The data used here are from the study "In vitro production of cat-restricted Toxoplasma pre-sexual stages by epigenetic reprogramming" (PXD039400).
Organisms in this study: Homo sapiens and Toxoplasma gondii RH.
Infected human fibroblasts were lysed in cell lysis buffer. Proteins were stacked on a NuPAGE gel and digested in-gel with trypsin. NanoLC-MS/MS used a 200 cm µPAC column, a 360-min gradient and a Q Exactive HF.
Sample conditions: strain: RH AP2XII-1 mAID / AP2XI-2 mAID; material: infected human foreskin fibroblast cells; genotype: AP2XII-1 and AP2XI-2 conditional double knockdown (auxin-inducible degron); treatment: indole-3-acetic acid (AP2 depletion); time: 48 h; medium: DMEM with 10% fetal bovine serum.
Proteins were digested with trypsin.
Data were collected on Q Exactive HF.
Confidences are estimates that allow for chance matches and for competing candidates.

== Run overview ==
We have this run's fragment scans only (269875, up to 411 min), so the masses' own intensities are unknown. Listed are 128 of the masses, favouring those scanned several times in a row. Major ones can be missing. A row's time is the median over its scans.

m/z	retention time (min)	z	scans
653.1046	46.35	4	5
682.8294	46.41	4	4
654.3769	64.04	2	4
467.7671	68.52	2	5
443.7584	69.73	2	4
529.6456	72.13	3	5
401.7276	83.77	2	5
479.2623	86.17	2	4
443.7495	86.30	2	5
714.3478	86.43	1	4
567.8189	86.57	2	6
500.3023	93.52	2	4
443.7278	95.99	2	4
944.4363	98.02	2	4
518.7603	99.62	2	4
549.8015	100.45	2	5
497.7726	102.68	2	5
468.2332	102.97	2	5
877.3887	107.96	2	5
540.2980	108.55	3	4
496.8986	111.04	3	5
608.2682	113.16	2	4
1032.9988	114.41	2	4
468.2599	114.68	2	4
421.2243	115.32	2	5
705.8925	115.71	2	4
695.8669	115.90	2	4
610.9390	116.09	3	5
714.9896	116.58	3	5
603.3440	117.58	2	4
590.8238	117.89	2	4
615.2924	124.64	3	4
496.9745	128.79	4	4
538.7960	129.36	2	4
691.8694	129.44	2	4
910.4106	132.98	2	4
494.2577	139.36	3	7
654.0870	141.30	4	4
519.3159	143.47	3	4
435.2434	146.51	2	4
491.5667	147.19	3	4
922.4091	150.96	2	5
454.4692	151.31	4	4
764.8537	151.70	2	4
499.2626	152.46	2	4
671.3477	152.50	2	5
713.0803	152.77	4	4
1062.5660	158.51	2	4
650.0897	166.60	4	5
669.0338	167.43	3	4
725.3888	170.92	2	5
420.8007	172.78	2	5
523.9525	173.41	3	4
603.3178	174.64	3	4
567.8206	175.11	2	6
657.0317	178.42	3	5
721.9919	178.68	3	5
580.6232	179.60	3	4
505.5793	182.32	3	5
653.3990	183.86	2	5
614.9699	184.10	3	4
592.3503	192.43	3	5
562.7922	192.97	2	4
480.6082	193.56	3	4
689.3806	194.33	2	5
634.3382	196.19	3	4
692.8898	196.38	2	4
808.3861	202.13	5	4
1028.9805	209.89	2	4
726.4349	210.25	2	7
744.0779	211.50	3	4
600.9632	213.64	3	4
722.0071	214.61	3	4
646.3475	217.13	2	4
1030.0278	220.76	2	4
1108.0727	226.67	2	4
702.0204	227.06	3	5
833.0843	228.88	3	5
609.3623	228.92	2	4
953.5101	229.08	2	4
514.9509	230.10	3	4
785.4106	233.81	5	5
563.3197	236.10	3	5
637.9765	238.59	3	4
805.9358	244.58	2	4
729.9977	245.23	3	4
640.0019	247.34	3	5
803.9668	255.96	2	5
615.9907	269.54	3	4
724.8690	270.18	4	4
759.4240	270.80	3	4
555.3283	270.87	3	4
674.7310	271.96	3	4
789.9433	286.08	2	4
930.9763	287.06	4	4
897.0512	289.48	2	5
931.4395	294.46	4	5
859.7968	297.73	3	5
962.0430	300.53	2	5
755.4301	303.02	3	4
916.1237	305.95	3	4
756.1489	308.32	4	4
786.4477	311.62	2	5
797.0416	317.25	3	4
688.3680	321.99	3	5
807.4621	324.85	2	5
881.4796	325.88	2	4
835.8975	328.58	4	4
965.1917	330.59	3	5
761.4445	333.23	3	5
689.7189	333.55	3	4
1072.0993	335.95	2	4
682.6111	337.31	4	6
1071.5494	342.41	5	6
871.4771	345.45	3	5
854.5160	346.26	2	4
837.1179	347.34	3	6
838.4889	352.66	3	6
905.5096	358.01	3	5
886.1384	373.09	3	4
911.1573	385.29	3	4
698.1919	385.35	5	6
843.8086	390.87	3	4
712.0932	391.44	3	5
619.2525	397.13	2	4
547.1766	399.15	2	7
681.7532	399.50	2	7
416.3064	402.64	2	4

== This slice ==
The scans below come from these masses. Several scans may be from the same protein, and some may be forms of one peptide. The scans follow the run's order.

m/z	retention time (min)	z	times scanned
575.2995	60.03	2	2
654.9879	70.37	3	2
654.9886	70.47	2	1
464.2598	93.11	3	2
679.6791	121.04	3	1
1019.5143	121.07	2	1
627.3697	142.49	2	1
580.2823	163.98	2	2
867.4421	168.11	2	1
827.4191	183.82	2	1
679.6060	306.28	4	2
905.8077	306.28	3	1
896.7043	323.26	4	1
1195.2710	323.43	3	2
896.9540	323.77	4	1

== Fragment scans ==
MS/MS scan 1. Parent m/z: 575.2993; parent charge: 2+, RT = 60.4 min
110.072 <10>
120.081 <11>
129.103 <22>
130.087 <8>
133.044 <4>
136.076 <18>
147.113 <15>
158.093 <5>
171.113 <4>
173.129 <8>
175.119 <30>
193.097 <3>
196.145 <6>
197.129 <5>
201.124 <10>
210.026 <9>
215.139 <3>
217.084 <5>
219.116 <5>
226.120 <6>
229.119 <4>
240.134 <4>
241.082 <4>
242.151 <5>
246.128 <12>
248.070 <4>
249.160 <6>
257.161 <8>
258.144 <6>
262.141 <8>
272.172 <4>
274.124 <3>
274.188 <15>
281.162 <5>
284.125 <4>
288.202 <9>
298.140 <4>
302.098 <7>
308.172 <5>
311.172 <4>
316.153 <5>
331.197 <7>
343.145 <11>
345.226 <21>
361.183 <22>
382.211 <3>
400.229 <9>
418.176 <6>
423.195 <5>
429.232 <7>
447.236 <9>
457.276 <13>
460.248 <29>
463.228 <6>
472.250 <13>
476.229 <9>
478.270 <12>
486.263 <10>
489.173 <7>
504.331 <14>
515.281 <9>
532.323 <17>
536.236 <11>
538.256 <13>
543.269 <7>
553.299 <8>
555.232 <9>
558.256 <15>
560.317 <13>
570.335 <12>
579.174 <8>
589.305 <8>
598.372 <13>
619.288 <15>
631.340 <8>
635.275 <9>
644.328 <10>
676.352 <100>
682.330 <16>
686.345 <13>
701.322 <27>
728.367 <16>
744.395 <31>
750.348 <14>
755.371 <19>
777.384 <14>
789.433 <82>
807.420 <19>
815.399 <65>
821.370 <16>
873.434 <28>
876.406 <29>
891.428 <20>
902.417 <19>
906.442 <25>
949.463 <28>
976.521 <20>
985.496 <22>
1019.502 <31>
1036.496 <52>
Match: LSC(cam)IVTDVDK
Conf.: 0.99
Protein: AMP-binding enzyme domain-containing protein (TGRH88_049640, A0A7J6JXT9, Toxoplasma gondii)
Assigned peaks:
129.103	y1-H2O
130.087	y1-NH3
133.044	immonium C(cam)
147.113	y1
173.129	a2
201.124	b2
262.141	y2
298.140	internal-VTD-H2O
316.153	internal-VTD
343.145	b3-H2O
429.232	internal-IVTD
476.229	y4
676.352	y6
789.433	y7
949.463	y8
1036.496	y9

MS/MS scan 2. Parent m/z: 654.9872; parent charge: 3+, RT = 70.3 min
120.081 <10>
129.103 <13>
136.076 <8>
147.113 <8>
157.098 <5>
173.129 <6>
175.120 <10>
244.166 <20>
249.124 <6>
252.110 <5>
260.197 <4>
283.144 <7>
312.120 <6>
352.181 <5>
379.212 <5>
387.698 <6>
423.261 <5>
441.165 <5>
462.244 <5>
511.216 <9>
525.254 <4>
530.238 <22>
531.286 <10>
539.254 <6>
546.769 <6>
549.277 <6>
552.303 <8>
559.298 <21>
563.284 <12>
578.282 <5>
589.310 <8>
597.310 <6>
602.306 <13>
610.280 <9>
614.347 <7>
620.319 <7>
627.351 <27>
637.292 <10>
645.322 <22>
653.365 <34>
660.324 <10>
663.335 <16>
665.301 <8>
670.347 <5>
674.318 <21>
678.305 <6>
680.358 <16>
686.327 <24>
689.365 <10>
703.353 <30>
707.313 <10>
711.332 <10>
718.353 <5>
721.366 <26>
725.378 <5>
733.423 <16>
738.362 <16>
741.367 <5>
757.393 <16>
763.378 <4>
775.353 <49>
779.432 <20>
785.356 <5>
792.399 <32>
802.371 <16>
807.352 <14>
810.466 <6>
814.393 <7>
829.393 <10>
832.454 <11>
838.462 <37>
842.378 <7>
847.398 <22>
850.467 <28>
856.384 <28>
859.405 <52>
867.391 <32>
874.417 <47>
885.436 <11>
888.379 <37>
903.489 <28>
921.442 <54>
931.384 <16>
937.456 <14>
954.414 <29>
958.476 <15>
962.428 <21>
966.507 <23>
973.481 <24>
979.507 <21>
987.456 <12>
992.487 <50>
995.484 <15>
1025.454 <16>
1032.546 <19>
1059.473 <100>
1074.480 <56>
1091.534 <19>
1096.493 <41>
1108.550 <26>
Match: DGIKLETFPDEERNDGK
Conf.: 0.99
Protein: AMP-binding enzyme domain-containing protein (TGRH88_049640, A0A7J6JXT9, Toxoplasma gondii)
Assigned peaks:
120.081	immonium F
129.103	y1-H2O
147.113	y1
379.212	b7++
530.238	y9++
589.310	y5
718.353	y6
775.353	y13++
814.393	b14-NH3++
829.393	y7-H2O
847.398	y7
962.428	y8
1059.473	y9
Likely co-fragmented peptide: NHPLSATAEAVVDEEGTPK/3 at m/z 655.66, with y2 244.166, b2 252.110, b6 620.319, y6 660.324, b7 721.366, y8 874.417, b10 992.487

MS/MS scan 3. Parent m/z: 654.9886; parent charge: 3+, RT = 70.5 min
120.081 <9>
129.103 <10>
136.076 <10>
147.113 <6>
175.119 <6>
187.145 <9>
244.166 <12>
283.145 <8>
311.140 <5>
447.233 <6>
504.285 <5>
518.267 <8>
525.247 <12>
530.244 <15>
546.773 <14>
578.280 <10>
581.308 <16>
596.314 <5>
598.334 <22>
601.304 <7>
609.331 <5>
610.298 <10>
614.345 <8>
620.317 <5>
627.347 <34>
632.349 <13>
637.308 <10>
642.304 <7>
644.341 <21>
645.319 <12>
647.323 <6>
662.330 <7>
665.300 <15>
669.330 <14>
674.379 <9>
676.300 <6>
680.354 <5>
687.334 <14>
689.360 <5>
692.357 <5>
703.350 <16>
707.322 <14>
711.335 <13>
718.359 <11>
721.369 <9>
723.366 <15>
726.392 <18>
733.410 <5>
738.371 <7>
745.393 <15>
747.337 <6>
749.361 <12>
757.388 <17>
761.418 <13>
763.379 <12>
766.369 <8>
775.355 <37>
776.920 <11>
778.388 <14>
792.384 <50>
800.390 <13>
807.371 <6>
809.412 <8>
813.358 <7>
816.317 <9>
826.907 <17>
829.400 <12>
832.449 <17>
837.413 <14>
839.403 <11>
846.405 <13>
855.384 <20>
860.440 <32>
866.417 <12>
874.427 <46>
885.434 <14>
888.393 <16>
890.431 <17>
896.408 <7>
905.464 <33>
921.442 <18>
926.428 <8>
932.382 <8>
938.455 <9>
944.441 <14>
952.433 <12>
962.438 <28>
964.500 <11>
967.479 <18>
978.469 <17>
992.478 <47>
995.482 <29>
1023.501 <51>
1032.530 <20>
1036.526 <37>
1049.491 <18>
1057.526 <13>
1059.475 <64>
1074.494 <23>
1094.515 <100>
The same precursor as scan 2 and at about the same time. The peaks in common include that scan's y1, y6, y9, y9++ and y13++.
Match: DGIKLETFPDEERNDGK
Conf.: 0.90
Protein: AMP-binding enzyme domain-containing protein (TGRH88_049640, A0A7J6JXT9, Toxoplasma gondii)
Assigned peaks:
120.081	immonium F
129.103	y1-H2O
147.113	y1
530.244	y9++
718.359	y6
766.369	y13-H2O++
775.355	y13++
839.403	y14++
1059.475	y9
Likely co-fragmented peptide: NHPLSATAEAVVDEEGTPK/3 at m/z 655.66, with y2 244.166, b6 620.317, b7 721.369, b9 921.442, b10 992.478

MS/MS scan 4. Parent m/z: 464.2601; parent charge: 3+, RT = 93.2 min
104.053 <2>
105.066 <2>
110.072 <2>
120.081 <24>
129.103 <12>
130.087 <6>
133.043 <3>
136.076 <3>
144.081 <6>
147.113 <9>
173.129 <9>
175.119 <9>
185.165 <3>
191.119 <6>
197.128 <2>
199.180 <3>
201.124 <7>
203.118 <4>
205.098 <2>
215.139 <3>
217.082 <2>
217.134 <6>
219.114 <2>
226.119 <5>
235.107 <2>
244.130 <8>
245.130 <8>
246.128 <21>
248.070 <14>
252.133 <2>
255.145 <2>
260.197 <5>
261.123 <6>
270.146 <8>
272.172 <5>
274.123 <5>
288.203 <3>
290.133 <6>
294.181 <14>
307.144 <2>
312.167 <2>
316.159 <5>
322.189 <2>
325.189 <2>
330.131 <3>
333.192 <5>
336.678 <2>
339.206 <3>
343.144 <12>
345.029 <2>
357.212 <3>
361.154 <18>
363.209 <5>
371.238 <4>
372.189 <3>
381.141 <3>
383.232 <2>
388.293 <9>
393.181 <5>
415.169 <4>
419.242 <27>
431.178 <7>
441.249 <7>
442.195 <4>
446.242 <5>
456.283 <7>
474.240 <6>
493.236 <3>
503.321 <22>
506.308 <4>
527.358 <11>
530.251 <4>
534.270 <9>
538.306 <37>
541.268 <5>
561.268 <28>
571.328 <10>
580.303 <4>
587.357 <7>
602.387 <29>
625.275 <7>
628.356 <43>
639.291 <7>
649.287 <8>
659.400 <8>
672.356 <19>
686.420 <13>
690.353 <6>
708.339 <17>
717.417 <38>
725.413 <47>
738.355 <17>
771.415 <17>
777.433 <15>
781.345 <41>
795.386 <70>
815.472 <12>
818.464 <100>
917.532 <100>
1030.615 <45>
Compared with scan 1, this peptide measures about 241.17 Da heavier. Shared peaks include scan 1's b2 and y1. Moved by the same mass: that scan's y2 to 503.321 (y4 here), y4 to 717.417 (y6 here), y6 to 917.532 (y8 here), y7 to 1030.615 (y9 here).
Match: LSC(cam)IVTDVDKLK
Conf.: 0.99
Protein: AMP-binding enzyme domain-containing protein (TGRH88_049640, A0A7J6JXT9, Toxoplasma gondii)
Assigned peaks:
129.103	y1-H2O
130.087	y1-NH3
133.043	immonium C(cam)
147.113	y1
173.129	a2
201.124	b2
260.197	y2
330.131	internal-DVD
343.144	b3-H2O
357.212	internal-DKL
361.154	b3
388.293	y3
431.178	internal-TDVD
446.242	a4
456.283	internal-VDKL
474.240	b4
503.321	y4
602.387	y5
717.417	y6
818.464	y7
917.532	y8
1030.615	y9

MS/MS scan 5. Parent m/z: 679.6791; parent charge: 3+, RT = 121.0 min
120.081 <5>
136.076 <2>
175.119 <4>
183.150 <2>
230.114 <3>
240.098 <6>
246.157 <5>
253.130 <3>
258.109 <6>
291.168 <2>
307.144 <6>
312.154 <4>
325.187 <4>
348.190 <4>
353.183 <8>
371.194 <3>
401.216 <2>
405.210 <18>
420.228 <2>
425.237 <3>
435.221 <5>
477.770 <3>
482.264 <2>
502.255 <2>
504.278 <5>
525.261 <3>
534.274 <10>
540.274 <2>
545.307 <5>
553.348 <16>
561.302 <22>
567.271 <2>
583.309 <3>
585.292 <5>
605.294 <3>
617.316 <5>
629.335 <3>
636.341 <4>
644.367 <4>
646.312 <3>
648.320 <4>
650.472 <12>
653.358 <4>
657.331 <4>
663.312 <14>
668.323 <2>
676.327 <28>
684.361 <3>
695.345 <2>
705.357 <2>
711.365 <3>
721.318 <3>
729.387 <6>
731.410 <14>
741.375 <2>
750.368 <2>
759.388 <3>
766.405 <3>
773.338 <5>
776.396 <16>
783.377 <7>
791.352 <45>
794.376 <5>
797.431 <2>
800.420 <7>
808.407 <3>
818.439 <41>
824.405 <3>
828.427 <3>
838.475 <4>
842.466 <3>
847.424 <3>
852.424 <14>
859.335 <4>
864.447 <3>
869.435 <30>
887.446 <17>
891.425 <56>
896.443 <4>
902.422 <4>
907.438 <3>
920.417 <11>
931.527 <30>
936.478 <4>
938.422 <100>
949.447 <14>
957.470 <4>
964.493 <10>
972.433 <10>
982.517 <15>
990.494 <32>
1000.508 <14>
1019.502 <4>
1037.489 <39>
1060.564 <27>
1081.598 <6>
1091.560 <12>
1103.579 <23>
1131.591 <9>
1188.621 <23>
Match: QKELTAESLVFDDGVGGSGK
Conf.: 0.95
Protein: AMP-binding enzyme domain-containing protein (TGRH88_049640, A0A7J6JXT9, Toxoplasma gondii)
Assigned peaks:
120.081	immonium F
291.168	y3
348.190	y4
405.210	y5
435.221	b8-H2O++
482.264	b4-NH3
504.278	y6
561.302	y7
567.271	y12-NH3++
583.309	b5-NH3
653.358	b6-H2O
676.327	y8
773.338	y9-H2O
783.377	b7-NH3
791.352	y9
800.420	b7
808.407	b15-NH3++
869.435	b8-H2O
887.446	b8
920.417	y10-H2O
938.422	y10
982.517	b9-H2O
1037.489	y11
1081.598	b10-H2O

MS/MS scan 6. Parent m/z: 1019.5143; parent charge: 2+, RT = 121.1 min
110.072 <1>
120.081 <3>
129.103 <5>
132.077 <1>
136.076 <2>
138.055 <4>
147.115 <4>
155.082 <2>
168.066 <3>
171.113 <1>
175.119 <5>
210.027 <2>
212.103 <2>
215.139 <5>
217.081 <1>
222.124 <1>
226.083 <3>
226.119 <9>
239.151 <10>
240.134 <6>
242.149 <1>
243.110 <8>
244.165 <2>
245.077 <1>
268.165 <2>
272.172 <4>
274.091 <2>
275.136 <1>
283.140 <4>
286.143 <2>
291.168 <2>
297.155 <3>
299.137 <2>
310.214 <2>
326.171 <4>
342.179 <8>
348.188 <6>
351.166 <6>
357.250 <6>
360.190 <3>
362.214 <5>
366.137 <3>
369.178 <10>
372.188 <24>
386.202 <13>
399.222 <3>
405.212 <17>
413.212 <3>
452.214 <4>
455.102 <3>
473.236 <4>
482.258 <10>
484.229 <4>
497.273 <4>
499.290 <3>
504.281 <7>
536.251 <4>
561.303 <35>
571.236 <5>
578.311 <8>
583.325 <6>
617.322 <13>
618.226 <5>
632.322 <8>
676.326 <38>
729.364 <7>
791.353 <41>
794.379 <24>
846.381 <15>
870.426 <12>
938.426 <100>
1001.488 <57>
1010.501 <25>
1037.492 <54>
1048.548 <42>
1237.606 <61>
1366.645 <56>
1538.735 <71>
Match: QKELTAESLVFDDGVGGSGK picked at isotope +1
Conf.: 0.99
Protein: AMP-binding enzyme domain-containing protein (TGRH88_049640, A0A7J6JXT9, Toxoplasma gondii)
Assigned peaks:
120.081	immonium F
129.103	y1-H2O
147.115	y1
215.139	internal-LT
217.081	internal-ES
239.151	b2-H2O
240.134	b2-NH3
291.168	y3
348.188	y4
369.178	b3-NH3
386.202	b3
405.212	y5
482.258	b4-NH3
499.290	b4
504.281	y6
561.303	y7
676.326	y8
791.353	y9
870.426	b8-NH3
938.426	y10
1010.501	precursor-NH3++
1037.492	y11
1237.606	y13
1366.645	y14
1538.735	y16

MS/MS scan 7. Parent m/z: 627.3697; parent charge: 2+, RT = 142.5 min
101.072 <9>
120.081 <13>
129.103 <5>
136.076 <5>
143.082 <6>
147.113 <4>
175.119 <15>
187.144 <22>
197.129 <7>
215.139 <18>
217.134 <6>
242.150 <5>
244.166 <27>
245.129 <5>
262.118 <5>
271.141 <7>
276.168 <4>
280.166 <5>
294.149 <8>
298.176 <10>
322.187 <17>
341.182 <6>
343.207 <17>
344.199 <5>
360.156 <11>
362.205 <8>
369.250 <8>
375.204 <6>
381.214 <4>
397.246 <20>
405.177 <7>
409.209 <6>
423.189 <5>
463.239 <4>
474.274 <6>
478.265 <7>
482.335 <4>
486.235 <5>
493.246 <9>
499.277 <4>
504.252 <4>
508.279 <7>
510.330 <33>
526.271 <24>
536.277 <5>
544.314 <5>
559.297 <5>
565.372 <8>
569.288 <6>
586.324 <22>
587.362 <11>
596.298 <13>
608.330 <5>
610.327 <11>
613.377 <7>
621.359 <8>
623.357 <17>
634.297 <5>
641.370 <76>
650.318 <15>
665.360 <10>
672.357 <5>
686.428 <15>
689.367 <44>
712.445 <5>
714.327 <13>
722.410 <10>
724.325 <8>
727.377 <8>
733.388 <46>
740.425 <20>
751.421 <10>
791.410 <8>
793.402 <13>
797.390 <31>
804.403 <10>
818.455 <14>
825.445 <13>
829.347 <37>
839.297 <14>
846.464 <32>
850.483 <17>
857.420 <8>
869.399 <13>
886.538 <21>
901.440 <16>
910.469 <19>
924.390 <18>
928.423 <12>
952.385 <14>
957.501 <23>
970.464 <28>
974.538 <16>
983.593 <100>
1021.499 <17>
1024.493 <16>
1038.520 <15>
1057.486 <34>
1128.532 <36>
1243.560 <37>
Match: AAQPSLVLMVPK
Conf.: 0.90
Protein: AMP-binding enzyme domain-containing protein (TGRH88_049640, A0A7J6JXT9, Toxoplasma gondii)
Assigned peaks:
101.072	immonium Q
129.103	y1-H2O
143.082	b2
147.113	y1
244.166	y2
271.141	b3
474.274	y4
587.362	y5
686.428	y6
886.538	y8
983.593	y9

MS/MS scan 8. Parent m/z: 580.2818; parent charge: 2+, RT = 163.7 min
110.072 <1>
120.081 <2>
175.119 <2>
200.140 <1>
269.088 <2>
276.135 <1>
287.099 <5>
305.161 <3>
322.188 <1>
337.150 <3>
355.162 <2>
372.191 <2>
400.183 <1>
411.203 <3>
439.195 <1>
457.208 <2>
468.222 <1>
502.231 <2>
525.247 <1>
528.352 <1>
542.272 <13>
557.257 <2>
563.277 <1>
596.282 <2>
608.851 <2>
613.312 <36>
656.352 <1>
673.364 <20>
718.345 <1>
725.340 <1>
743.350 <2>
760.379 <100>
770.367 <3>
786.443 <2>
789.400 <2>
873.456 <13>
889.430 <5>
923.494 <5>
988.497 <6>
Match: GDNIFAGYFR
Conf.: 0.99
Protein: AMP-binding enzyme domain-containing protein (TGRH88_049640, A0A7J6JXT9, Toxoplasma gondii)
Assigned peaks:
120.081	immonium F
175.119	y1
269.088	b3-H2O
276.135	internal-FAG
287.099	b3
305.161	y2-NH3
322.188	y2
372.191	a4
400.183	b4
439.195	internal-FAGY
468.222	y3-NH3
525.247	y4-NH3
542.272	y4
596.282	y5-NH3
613.312	y5
743.350	y6-NH3
760.379	y6
873.456	y7

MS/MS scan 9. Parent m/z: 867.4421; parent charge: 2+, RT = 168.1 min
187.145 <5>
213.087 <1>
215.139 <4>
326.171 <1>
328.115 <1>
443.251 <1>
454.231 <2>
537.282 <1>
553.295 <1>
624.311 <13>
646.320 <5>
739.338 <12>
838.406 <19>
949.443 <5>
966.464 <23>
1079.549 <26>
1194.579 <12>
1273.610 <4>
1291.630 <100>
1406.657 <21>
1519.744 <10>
Match: TLLDPDLQVDSFAGSR
Conf.: 0.99
Protein: AMP-binding enzyme domain-containing protein (TGRH88_049640, A0A7J6JXT9, Toxoplasma gondii)
Assigned peaks:
187.145	a2
213.087	internal-DP
215.139	b2
326.171	internal-LDP
328.115	internal-DPD
443.251	b4
454.231	internal-PDLQ
537.282	y5
624.311	y6
646.320	y12++
739.338	y7
838.406	y8
949.443	y9-NH3
966.464	y9
1079.549	y10
1194.579	y11
1273.610	y12-H2O
1291.630	y12
1406.657	y13
1519.744	y14

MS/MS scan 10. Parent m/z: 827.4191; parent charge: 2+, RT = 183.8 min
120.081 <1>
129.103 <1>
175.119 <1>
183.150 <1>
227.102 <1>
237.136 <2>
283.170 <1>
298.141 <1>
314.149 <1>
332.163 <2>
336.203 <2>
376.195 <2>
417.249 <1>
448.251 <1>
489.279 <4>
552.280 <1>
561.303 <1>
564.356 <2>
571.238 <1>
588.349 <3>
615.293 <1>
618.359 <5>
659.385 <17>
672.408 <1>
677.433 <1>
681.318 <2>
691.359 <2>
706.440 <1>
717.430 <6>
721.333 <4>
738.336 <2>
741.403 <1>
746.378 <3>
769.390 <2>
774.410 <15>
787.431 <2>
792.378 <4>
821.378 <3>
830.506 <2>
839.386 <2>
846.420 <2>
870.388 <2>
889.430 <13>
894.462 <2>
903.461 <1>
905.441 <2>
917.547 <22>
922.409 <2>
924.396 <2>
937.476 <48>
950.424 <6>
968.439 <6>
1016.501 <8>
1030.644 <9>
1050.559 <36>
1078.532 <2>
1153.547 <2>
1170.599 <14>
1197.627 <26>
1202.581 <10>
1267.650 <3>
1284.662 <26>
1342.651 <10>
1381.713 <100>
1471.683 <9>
Match: GSQPSFLYDAVLGGSR
Conf.: 0.99
Protein: AMP-binding enzyme domain-containing protein (TGRH88_049640, A0A7J6JXT9, Toxoplasma gondii)
Assigned peaks:
120.081	immonium F
175.119	y1
314.149	internal-PSF-H2O
332.163	internal-PSF
376.195	y4
489.279	y5
588.349	y6
659.385	y7
691.359	y13++
746.378	y14-H2O++
774.410	y8
937.476	y9
1050.559	y10
1197.627	y11
1284.662	y12
1381.713	y13

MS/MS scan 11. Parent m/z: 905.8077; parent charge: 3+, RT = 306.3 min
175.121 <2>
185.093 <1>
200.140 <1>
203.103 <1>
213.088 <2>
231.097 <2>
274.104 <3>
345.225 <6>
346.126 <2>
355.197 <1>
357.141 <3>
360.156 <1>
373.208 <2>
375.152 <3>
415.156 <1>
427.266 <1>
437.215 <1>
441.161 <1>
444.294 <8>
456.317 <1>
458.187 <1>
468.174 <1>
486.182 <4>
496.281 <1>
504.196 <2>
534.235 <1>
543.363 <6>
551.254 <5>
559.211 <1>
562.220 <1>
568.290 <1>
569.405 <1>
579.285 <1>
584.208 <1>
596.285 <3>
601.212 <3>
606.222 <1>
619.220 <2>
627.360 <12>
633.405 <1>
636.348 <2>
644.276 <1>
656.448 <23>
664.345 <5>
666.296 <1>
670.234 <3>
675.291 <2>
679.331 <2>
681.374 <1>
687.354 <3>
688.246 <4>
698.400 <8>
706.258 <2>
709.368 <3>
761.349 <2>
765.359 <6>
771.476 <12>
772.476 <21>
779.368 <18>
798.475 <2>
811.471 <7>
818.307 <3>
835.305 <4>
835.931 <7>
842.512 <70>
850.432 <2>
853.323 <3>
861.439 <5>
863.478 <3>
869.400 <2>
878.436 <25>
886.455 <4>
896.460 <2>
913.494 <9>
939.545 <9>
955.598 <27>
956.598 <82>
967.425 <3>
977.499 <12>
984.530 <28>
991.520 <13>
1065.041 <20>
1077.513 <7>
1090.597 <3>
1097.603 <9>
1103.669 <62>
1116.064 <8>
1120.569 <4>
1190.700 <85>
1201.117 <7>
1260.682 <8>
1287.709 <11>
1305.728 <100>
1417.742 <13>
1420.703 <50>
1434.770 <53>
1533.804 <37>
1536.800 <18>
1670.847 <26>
Match: TTLGITPDFVHIC(cam)YLPLSHVFER
Conf.: 0.99
Protein: AMP-binding enzyme domain-containing protein (TGRH88_049640, A0A7J6JXT9, Toxoplasma gondii)
Assigned peaks:
175.121	y1
185.093	b2-H2O
203.103	b2
355.197	b4-H2O
373.208	b4
687.354	y5
835.931	y13++
984.530	y8
1065.041	y17++
1097.603	y9
1260.682	y10
1420.703	y11
1533.804	y12
1670.847	y13
Likely co-fragmented peptide: SGETEDSFIADLVVGLR/2 at m/z 904.46, with b3 274.104, y3 345.225, b4 375.152, y4 444.294, b5 504.196, y5 543.363, b6 619.220, y6 656.448, b7 706.258, y7 771.476, y8 842.512, b8 853.323, y9 955.598

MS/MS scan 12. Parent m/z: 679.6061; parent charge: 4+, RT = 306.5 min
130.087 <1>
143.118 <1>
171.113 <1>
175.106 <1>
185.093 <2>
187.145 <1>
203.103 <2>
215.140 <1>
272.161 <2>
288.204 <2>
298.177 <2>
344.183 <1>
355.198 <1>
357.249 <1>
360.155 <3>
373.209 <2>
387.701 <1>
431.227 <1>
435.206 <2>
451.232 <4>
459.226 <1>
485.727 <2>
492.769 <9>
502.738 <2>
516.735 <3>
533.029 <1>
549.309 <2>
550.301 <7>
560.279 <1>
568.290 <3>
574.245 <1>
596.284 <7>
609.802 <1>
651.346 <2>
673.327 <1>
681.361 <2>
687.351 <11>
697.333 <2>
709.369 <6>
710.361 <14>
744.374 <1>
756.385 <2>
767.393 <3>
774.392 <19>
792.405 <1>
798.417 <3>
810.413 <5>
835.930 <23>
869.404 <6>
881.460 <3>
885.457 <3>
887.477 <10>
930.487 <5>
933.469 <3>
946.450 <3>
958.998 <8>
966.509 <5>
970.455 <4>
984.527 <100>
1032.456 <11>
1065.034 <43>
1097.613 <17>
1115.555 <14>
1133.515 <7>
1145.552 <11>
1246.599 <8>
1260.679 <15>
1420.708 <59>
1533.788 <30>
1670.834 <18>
Same neutral mass as scan 11, in a different charge state and at about the same time. The peaks in common include scan 11's y8, y9, y10, y11, y12, y13, y13++ and y17++.
Match: TTLGITPDFVHIC(cam)YLPLSHVFER
Conf.: 0.99
Protein: AMP-binding enzyme domain-containing protein (TGRH88_049640, A0A7J6JXT9, Toxoplasma gondii)
Assigned peaks:
143.118	internal-LG-CO
171.113	internal-LG
175.106	a2
185.093	b2-H2O
187.145	internal-TL-CO
203.103	b2
215.140	internal-TL
272.161	internal-TLG
298.177	b3-H2O
344.183	y5++
355.198	b4-H2O
360.155	internal-PDF
373.209	b4
387.701	y6++
451.232	y3
459.226	internal-PDFV
492.769	y8++
549.309	y9++
550.301	y4
574.245	internal-HIC(cam)Y
596.284	internal-PDFVH
687.351	y5
709.369	internal-PDFVHI
710.361	y17+++
756.385	y6-H2O
767.393	y12++
774.392	y6
835.930	y13++
885.457	y14++
887.477	y7
958.998	y15++
966.509	y8-H2O
984.527	y8
1065.034	y17++
1097.613	y9
1115.555	y18++
1260.679	y10
1420.708	y11
1533.788	y12
1670.834	y13

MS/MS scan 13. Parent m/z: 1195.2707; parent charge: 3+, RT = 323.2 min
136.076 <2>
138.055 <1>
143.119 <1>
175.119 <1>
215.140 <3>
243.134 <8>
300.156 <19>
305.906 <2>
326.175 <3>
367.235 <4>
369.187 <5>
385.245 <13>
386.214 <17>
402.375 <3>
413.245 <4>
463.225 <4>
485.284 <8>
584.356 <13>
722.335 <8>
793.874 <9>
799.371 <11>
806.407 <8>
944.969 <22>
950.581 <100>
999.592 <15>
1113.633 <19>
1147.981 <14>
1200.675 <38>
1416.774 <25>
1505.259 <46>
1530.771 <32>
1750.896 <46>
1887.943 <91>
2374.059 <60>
Match: LEGIYGASAFVDNIFVHGYDSQSYPVAVVVPNR
Conf.: 0.90
Protein: AMP-binding enzyme domain-containing protein (TGRH88_049640, A0A7J6JXT9, Toxoplasma gondii)
Assigned peaks:
136.076	immonium Y
175.119	y1
215.140	a2
243.134	b2
300.156	b3
367.235	internal-PVAV
369.187	y3-NH3
385.245	a4
386.214	y3
413.245	b4
485.284	y4
584.356	y5
950.581	y9
1113.633	y10
1200.675	y11
1530.771	y14
1750.896	y16
1887.943	y17

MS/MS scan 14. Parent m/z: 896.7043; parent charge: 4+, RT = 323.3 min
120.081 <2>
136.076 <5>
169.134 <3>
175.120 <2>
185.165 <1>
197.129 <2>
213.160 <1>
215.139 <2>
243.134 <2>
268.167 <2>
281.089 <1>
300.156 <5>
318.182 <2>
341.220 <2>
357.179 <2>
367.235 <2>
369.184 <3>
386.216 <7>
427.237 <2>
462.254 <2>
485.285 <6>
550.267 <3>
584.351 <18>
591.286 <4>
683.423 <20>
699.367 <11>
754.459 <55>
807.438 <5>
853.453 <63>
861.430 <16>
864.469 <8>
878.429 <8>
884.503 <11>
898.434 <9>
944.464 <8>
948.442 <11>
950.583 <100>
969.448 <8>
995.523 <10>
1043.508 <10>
The same neutral mass as scan 13, at another charge and at about the same time. The peaks in common include scan 13's b2, b3, y1, y3, y4, y5 and y9.
Match: LEGIYGASAFVDNIFVHGYDSQSYPVAVVVPNR
Conf.: 0.90
Protein: AMP-binding enzyme domain-containing protein (TGRH88_049640, A0A7J6JXT9, Toxoplasma gondii)
Assigned peaks:
120.081	immonium F
136.076	immonium Y
169.134	internal-PV-CO
175.120	y1
197.129	internal-PV
215.139	a2
243.134	b2
268.167	internal-PVA
300.156	b3
318.182	internal-AFV
367.235	internal-PVAV
386.216	y3
485.285	y4
584.351	y5
683.423	y6
754.459	y7
944.464	y17++
950.583	y9

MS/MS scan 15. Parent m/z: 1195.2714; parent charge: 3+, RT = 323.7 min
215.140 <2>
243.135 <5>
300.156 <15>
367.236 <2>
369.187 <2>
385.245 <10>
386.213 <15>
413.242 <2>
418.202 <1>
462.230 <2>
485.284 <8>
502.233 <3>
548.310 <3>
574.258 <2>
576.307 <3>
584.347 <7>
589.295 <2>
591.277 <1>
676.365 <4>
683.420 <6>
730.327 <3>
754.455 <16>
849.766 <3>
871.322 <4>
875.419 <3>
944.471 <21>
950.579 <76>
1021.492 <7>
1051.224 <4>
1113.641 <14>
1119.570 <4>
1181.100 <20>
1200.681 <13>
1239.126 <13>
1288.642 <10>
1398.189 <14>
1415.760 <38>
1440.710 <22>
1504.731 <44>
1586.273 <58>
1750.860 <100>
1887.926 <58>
Same precursor as scan 13. Shared peaks include scan 13's y3, y4, y5, y9, y10, y11, y16 and y17.
Match: LEGIYGASAFVDNIFVHGYDSQSYPVAVVVPNR
Conf.: 0.99
Protein: AMP-binding enzyme domain-containing protein (TGRH88_049640, A0A7J6JXT9, Toxoplasma gondii)
Assigned peaks:
215.140	a2
243.135	b2
300.156	b3
367.236	internal-PVAV
369.187	y3-NH3
385.245	a4
386.213	y3
413.242	b4
485.284	y4
548.310	a5
576.307	b5
584.347	y5
683.420	y6
754.455	y7
944.471	y17++
950.579	y9
1113.641	y10
1181.100	y21++
1200.681	y11
1415.760	y13
1440.710	y26++
1504.731	y28++
1586.273	y29++
1750.860	y16
1887.926	y17

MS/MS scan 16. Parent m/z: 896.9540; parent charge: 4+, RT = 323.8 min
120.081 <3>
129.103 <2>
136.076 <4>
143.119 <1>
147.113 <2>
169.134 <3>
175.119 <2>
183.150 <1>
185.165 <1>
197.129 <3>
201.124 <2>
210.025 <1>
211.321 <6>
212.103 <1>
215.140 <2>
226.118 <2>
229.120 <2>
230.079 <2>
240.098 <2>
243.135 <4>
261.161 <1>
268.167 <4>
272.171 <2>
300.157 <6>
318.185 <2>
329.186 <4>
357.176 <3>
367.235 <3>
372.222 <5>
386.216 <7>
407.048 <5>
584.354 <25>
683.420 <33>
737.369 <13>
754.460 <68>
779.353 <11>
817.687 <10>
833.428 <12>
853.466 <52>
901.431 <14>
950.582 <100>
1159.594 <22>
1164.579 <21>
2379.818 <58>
Match: LEGIYGASAFVDNIFVHGYDSQSYPVAVVVPNR picked at isotope +1
Conf.: 0.75
Runners-up: LEGIYGASAFVDN(deam)IFVHGYDSQSYPVAVVVPNR (0.10)
Protein: AMP-binding enzyme domain-containing protein (TGRH88_049640, A0A7J6JXT9, Toxoplasma gondii)
Assigned peaks (best match):
120.081	immonium F
136.076	immonium Y
169.134	internal-PV-CO
175.119	y1
197.129	internal-PV
212.103	internal-PN
215.140	a2
230.079	internal-DN
243.135	b2
261.161	internal-IF
268.167	internal-PVA
300.157	b3
367.235	internal-PVAV
386.216	y3
584.354	y5
683.420	y6
754.460	y7
950.582	y9

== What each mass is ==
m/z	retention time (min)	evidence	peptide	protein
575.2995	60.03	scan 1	LSC(cam)IVTDVDK	AMP-binding enzyme domain-containing protein (A0A7J6JXT9)
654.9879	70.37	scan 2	DGIKLETFPDEERNDGK	AMP-binding enzyme domain-containing protein (A0A7J6JXT9)
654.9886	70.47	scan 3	DGIKLETFPDEERNDGK	AMP-binding enzyme domain-containing protein (A0A7J6JXT9)
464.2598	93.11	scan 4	LSC(cam)IVTDVDKLK	AMP-binding enzyme domain-containing protein (A0A7J6JXT9)
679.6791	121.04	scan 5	QKELTAESLVFDDGVGGSGK	AMP-binding enzyme domain-containing protein (A0A7J6JXT9)
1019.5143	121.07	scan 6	QKELTAESLVFDDGVGGSGK picked at isotope +1	AMP-binding enzyme domain-containing protein (A0A7J6JXT9)
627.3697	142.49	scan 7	AAQPSLVLMVPK	AMP-binding enzyme domain-containing protein (A0A7J6JXT9)
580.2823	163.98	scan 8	GDNIFAGYFR	AMP-binding enzyme domain-containing protein (A0A7J6JXT9)
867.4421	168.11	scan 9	TLLDPDLQVDSFAGSR	AMP-binding enzyme domain-containing protein (A0A7J6JXT9)
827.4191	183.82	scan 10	GSQPSFLYDAVLGGSR	AMP-binding enzyme domain-containing protein (A0A7J6JXT9)
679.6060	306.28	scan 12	TTLGITPDFVHIC(cam)YLPLSHVFER	AMP-binding enzyme domain-containing protein (A0A7J6JXT9)
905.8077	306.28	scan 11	TTLGITPDFVHIC(cam)YLPLSHVFER	AMP-binding enzyme domain-containing protein (A0A7J6JXT9)
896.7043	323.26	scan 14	LEGIYGASAFVDNIFVHGYDSQSYPVAVVVPNR	AMP-binding enzyme domain-containing protein (A0A7J6JXT9)
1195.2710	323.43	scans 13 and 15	LEGIYGASAFVDNIFVHGYDSQSYPVAVVVPNR	AMP-binding enzyme domain-containing protein (A0A7J6JXT9)
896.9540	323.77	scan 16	LEGIYGASAFVDNIFVHGYDSQSYPVAVVVPNR picked at isotope +1 (uncertain)	AMP-binding enzyme domain-containing protein (A0A7J6JXT9)

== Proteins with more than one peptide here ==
- Scans 1, 2, 3, 4, 5, 6, 7, 8, 9, 10, 11, 12, 13, 14, 15 and 16: 10 peptides of AMP-binding enzyme domain-containing protein (TGRH88_049640, A0A7J6JXT9, Toxoplasma gondii). These scans cover residues 140-155, 226-242, 292-303, 411-433, 462-473, 511-526, 625-654 and 695-727 of its 866 residues.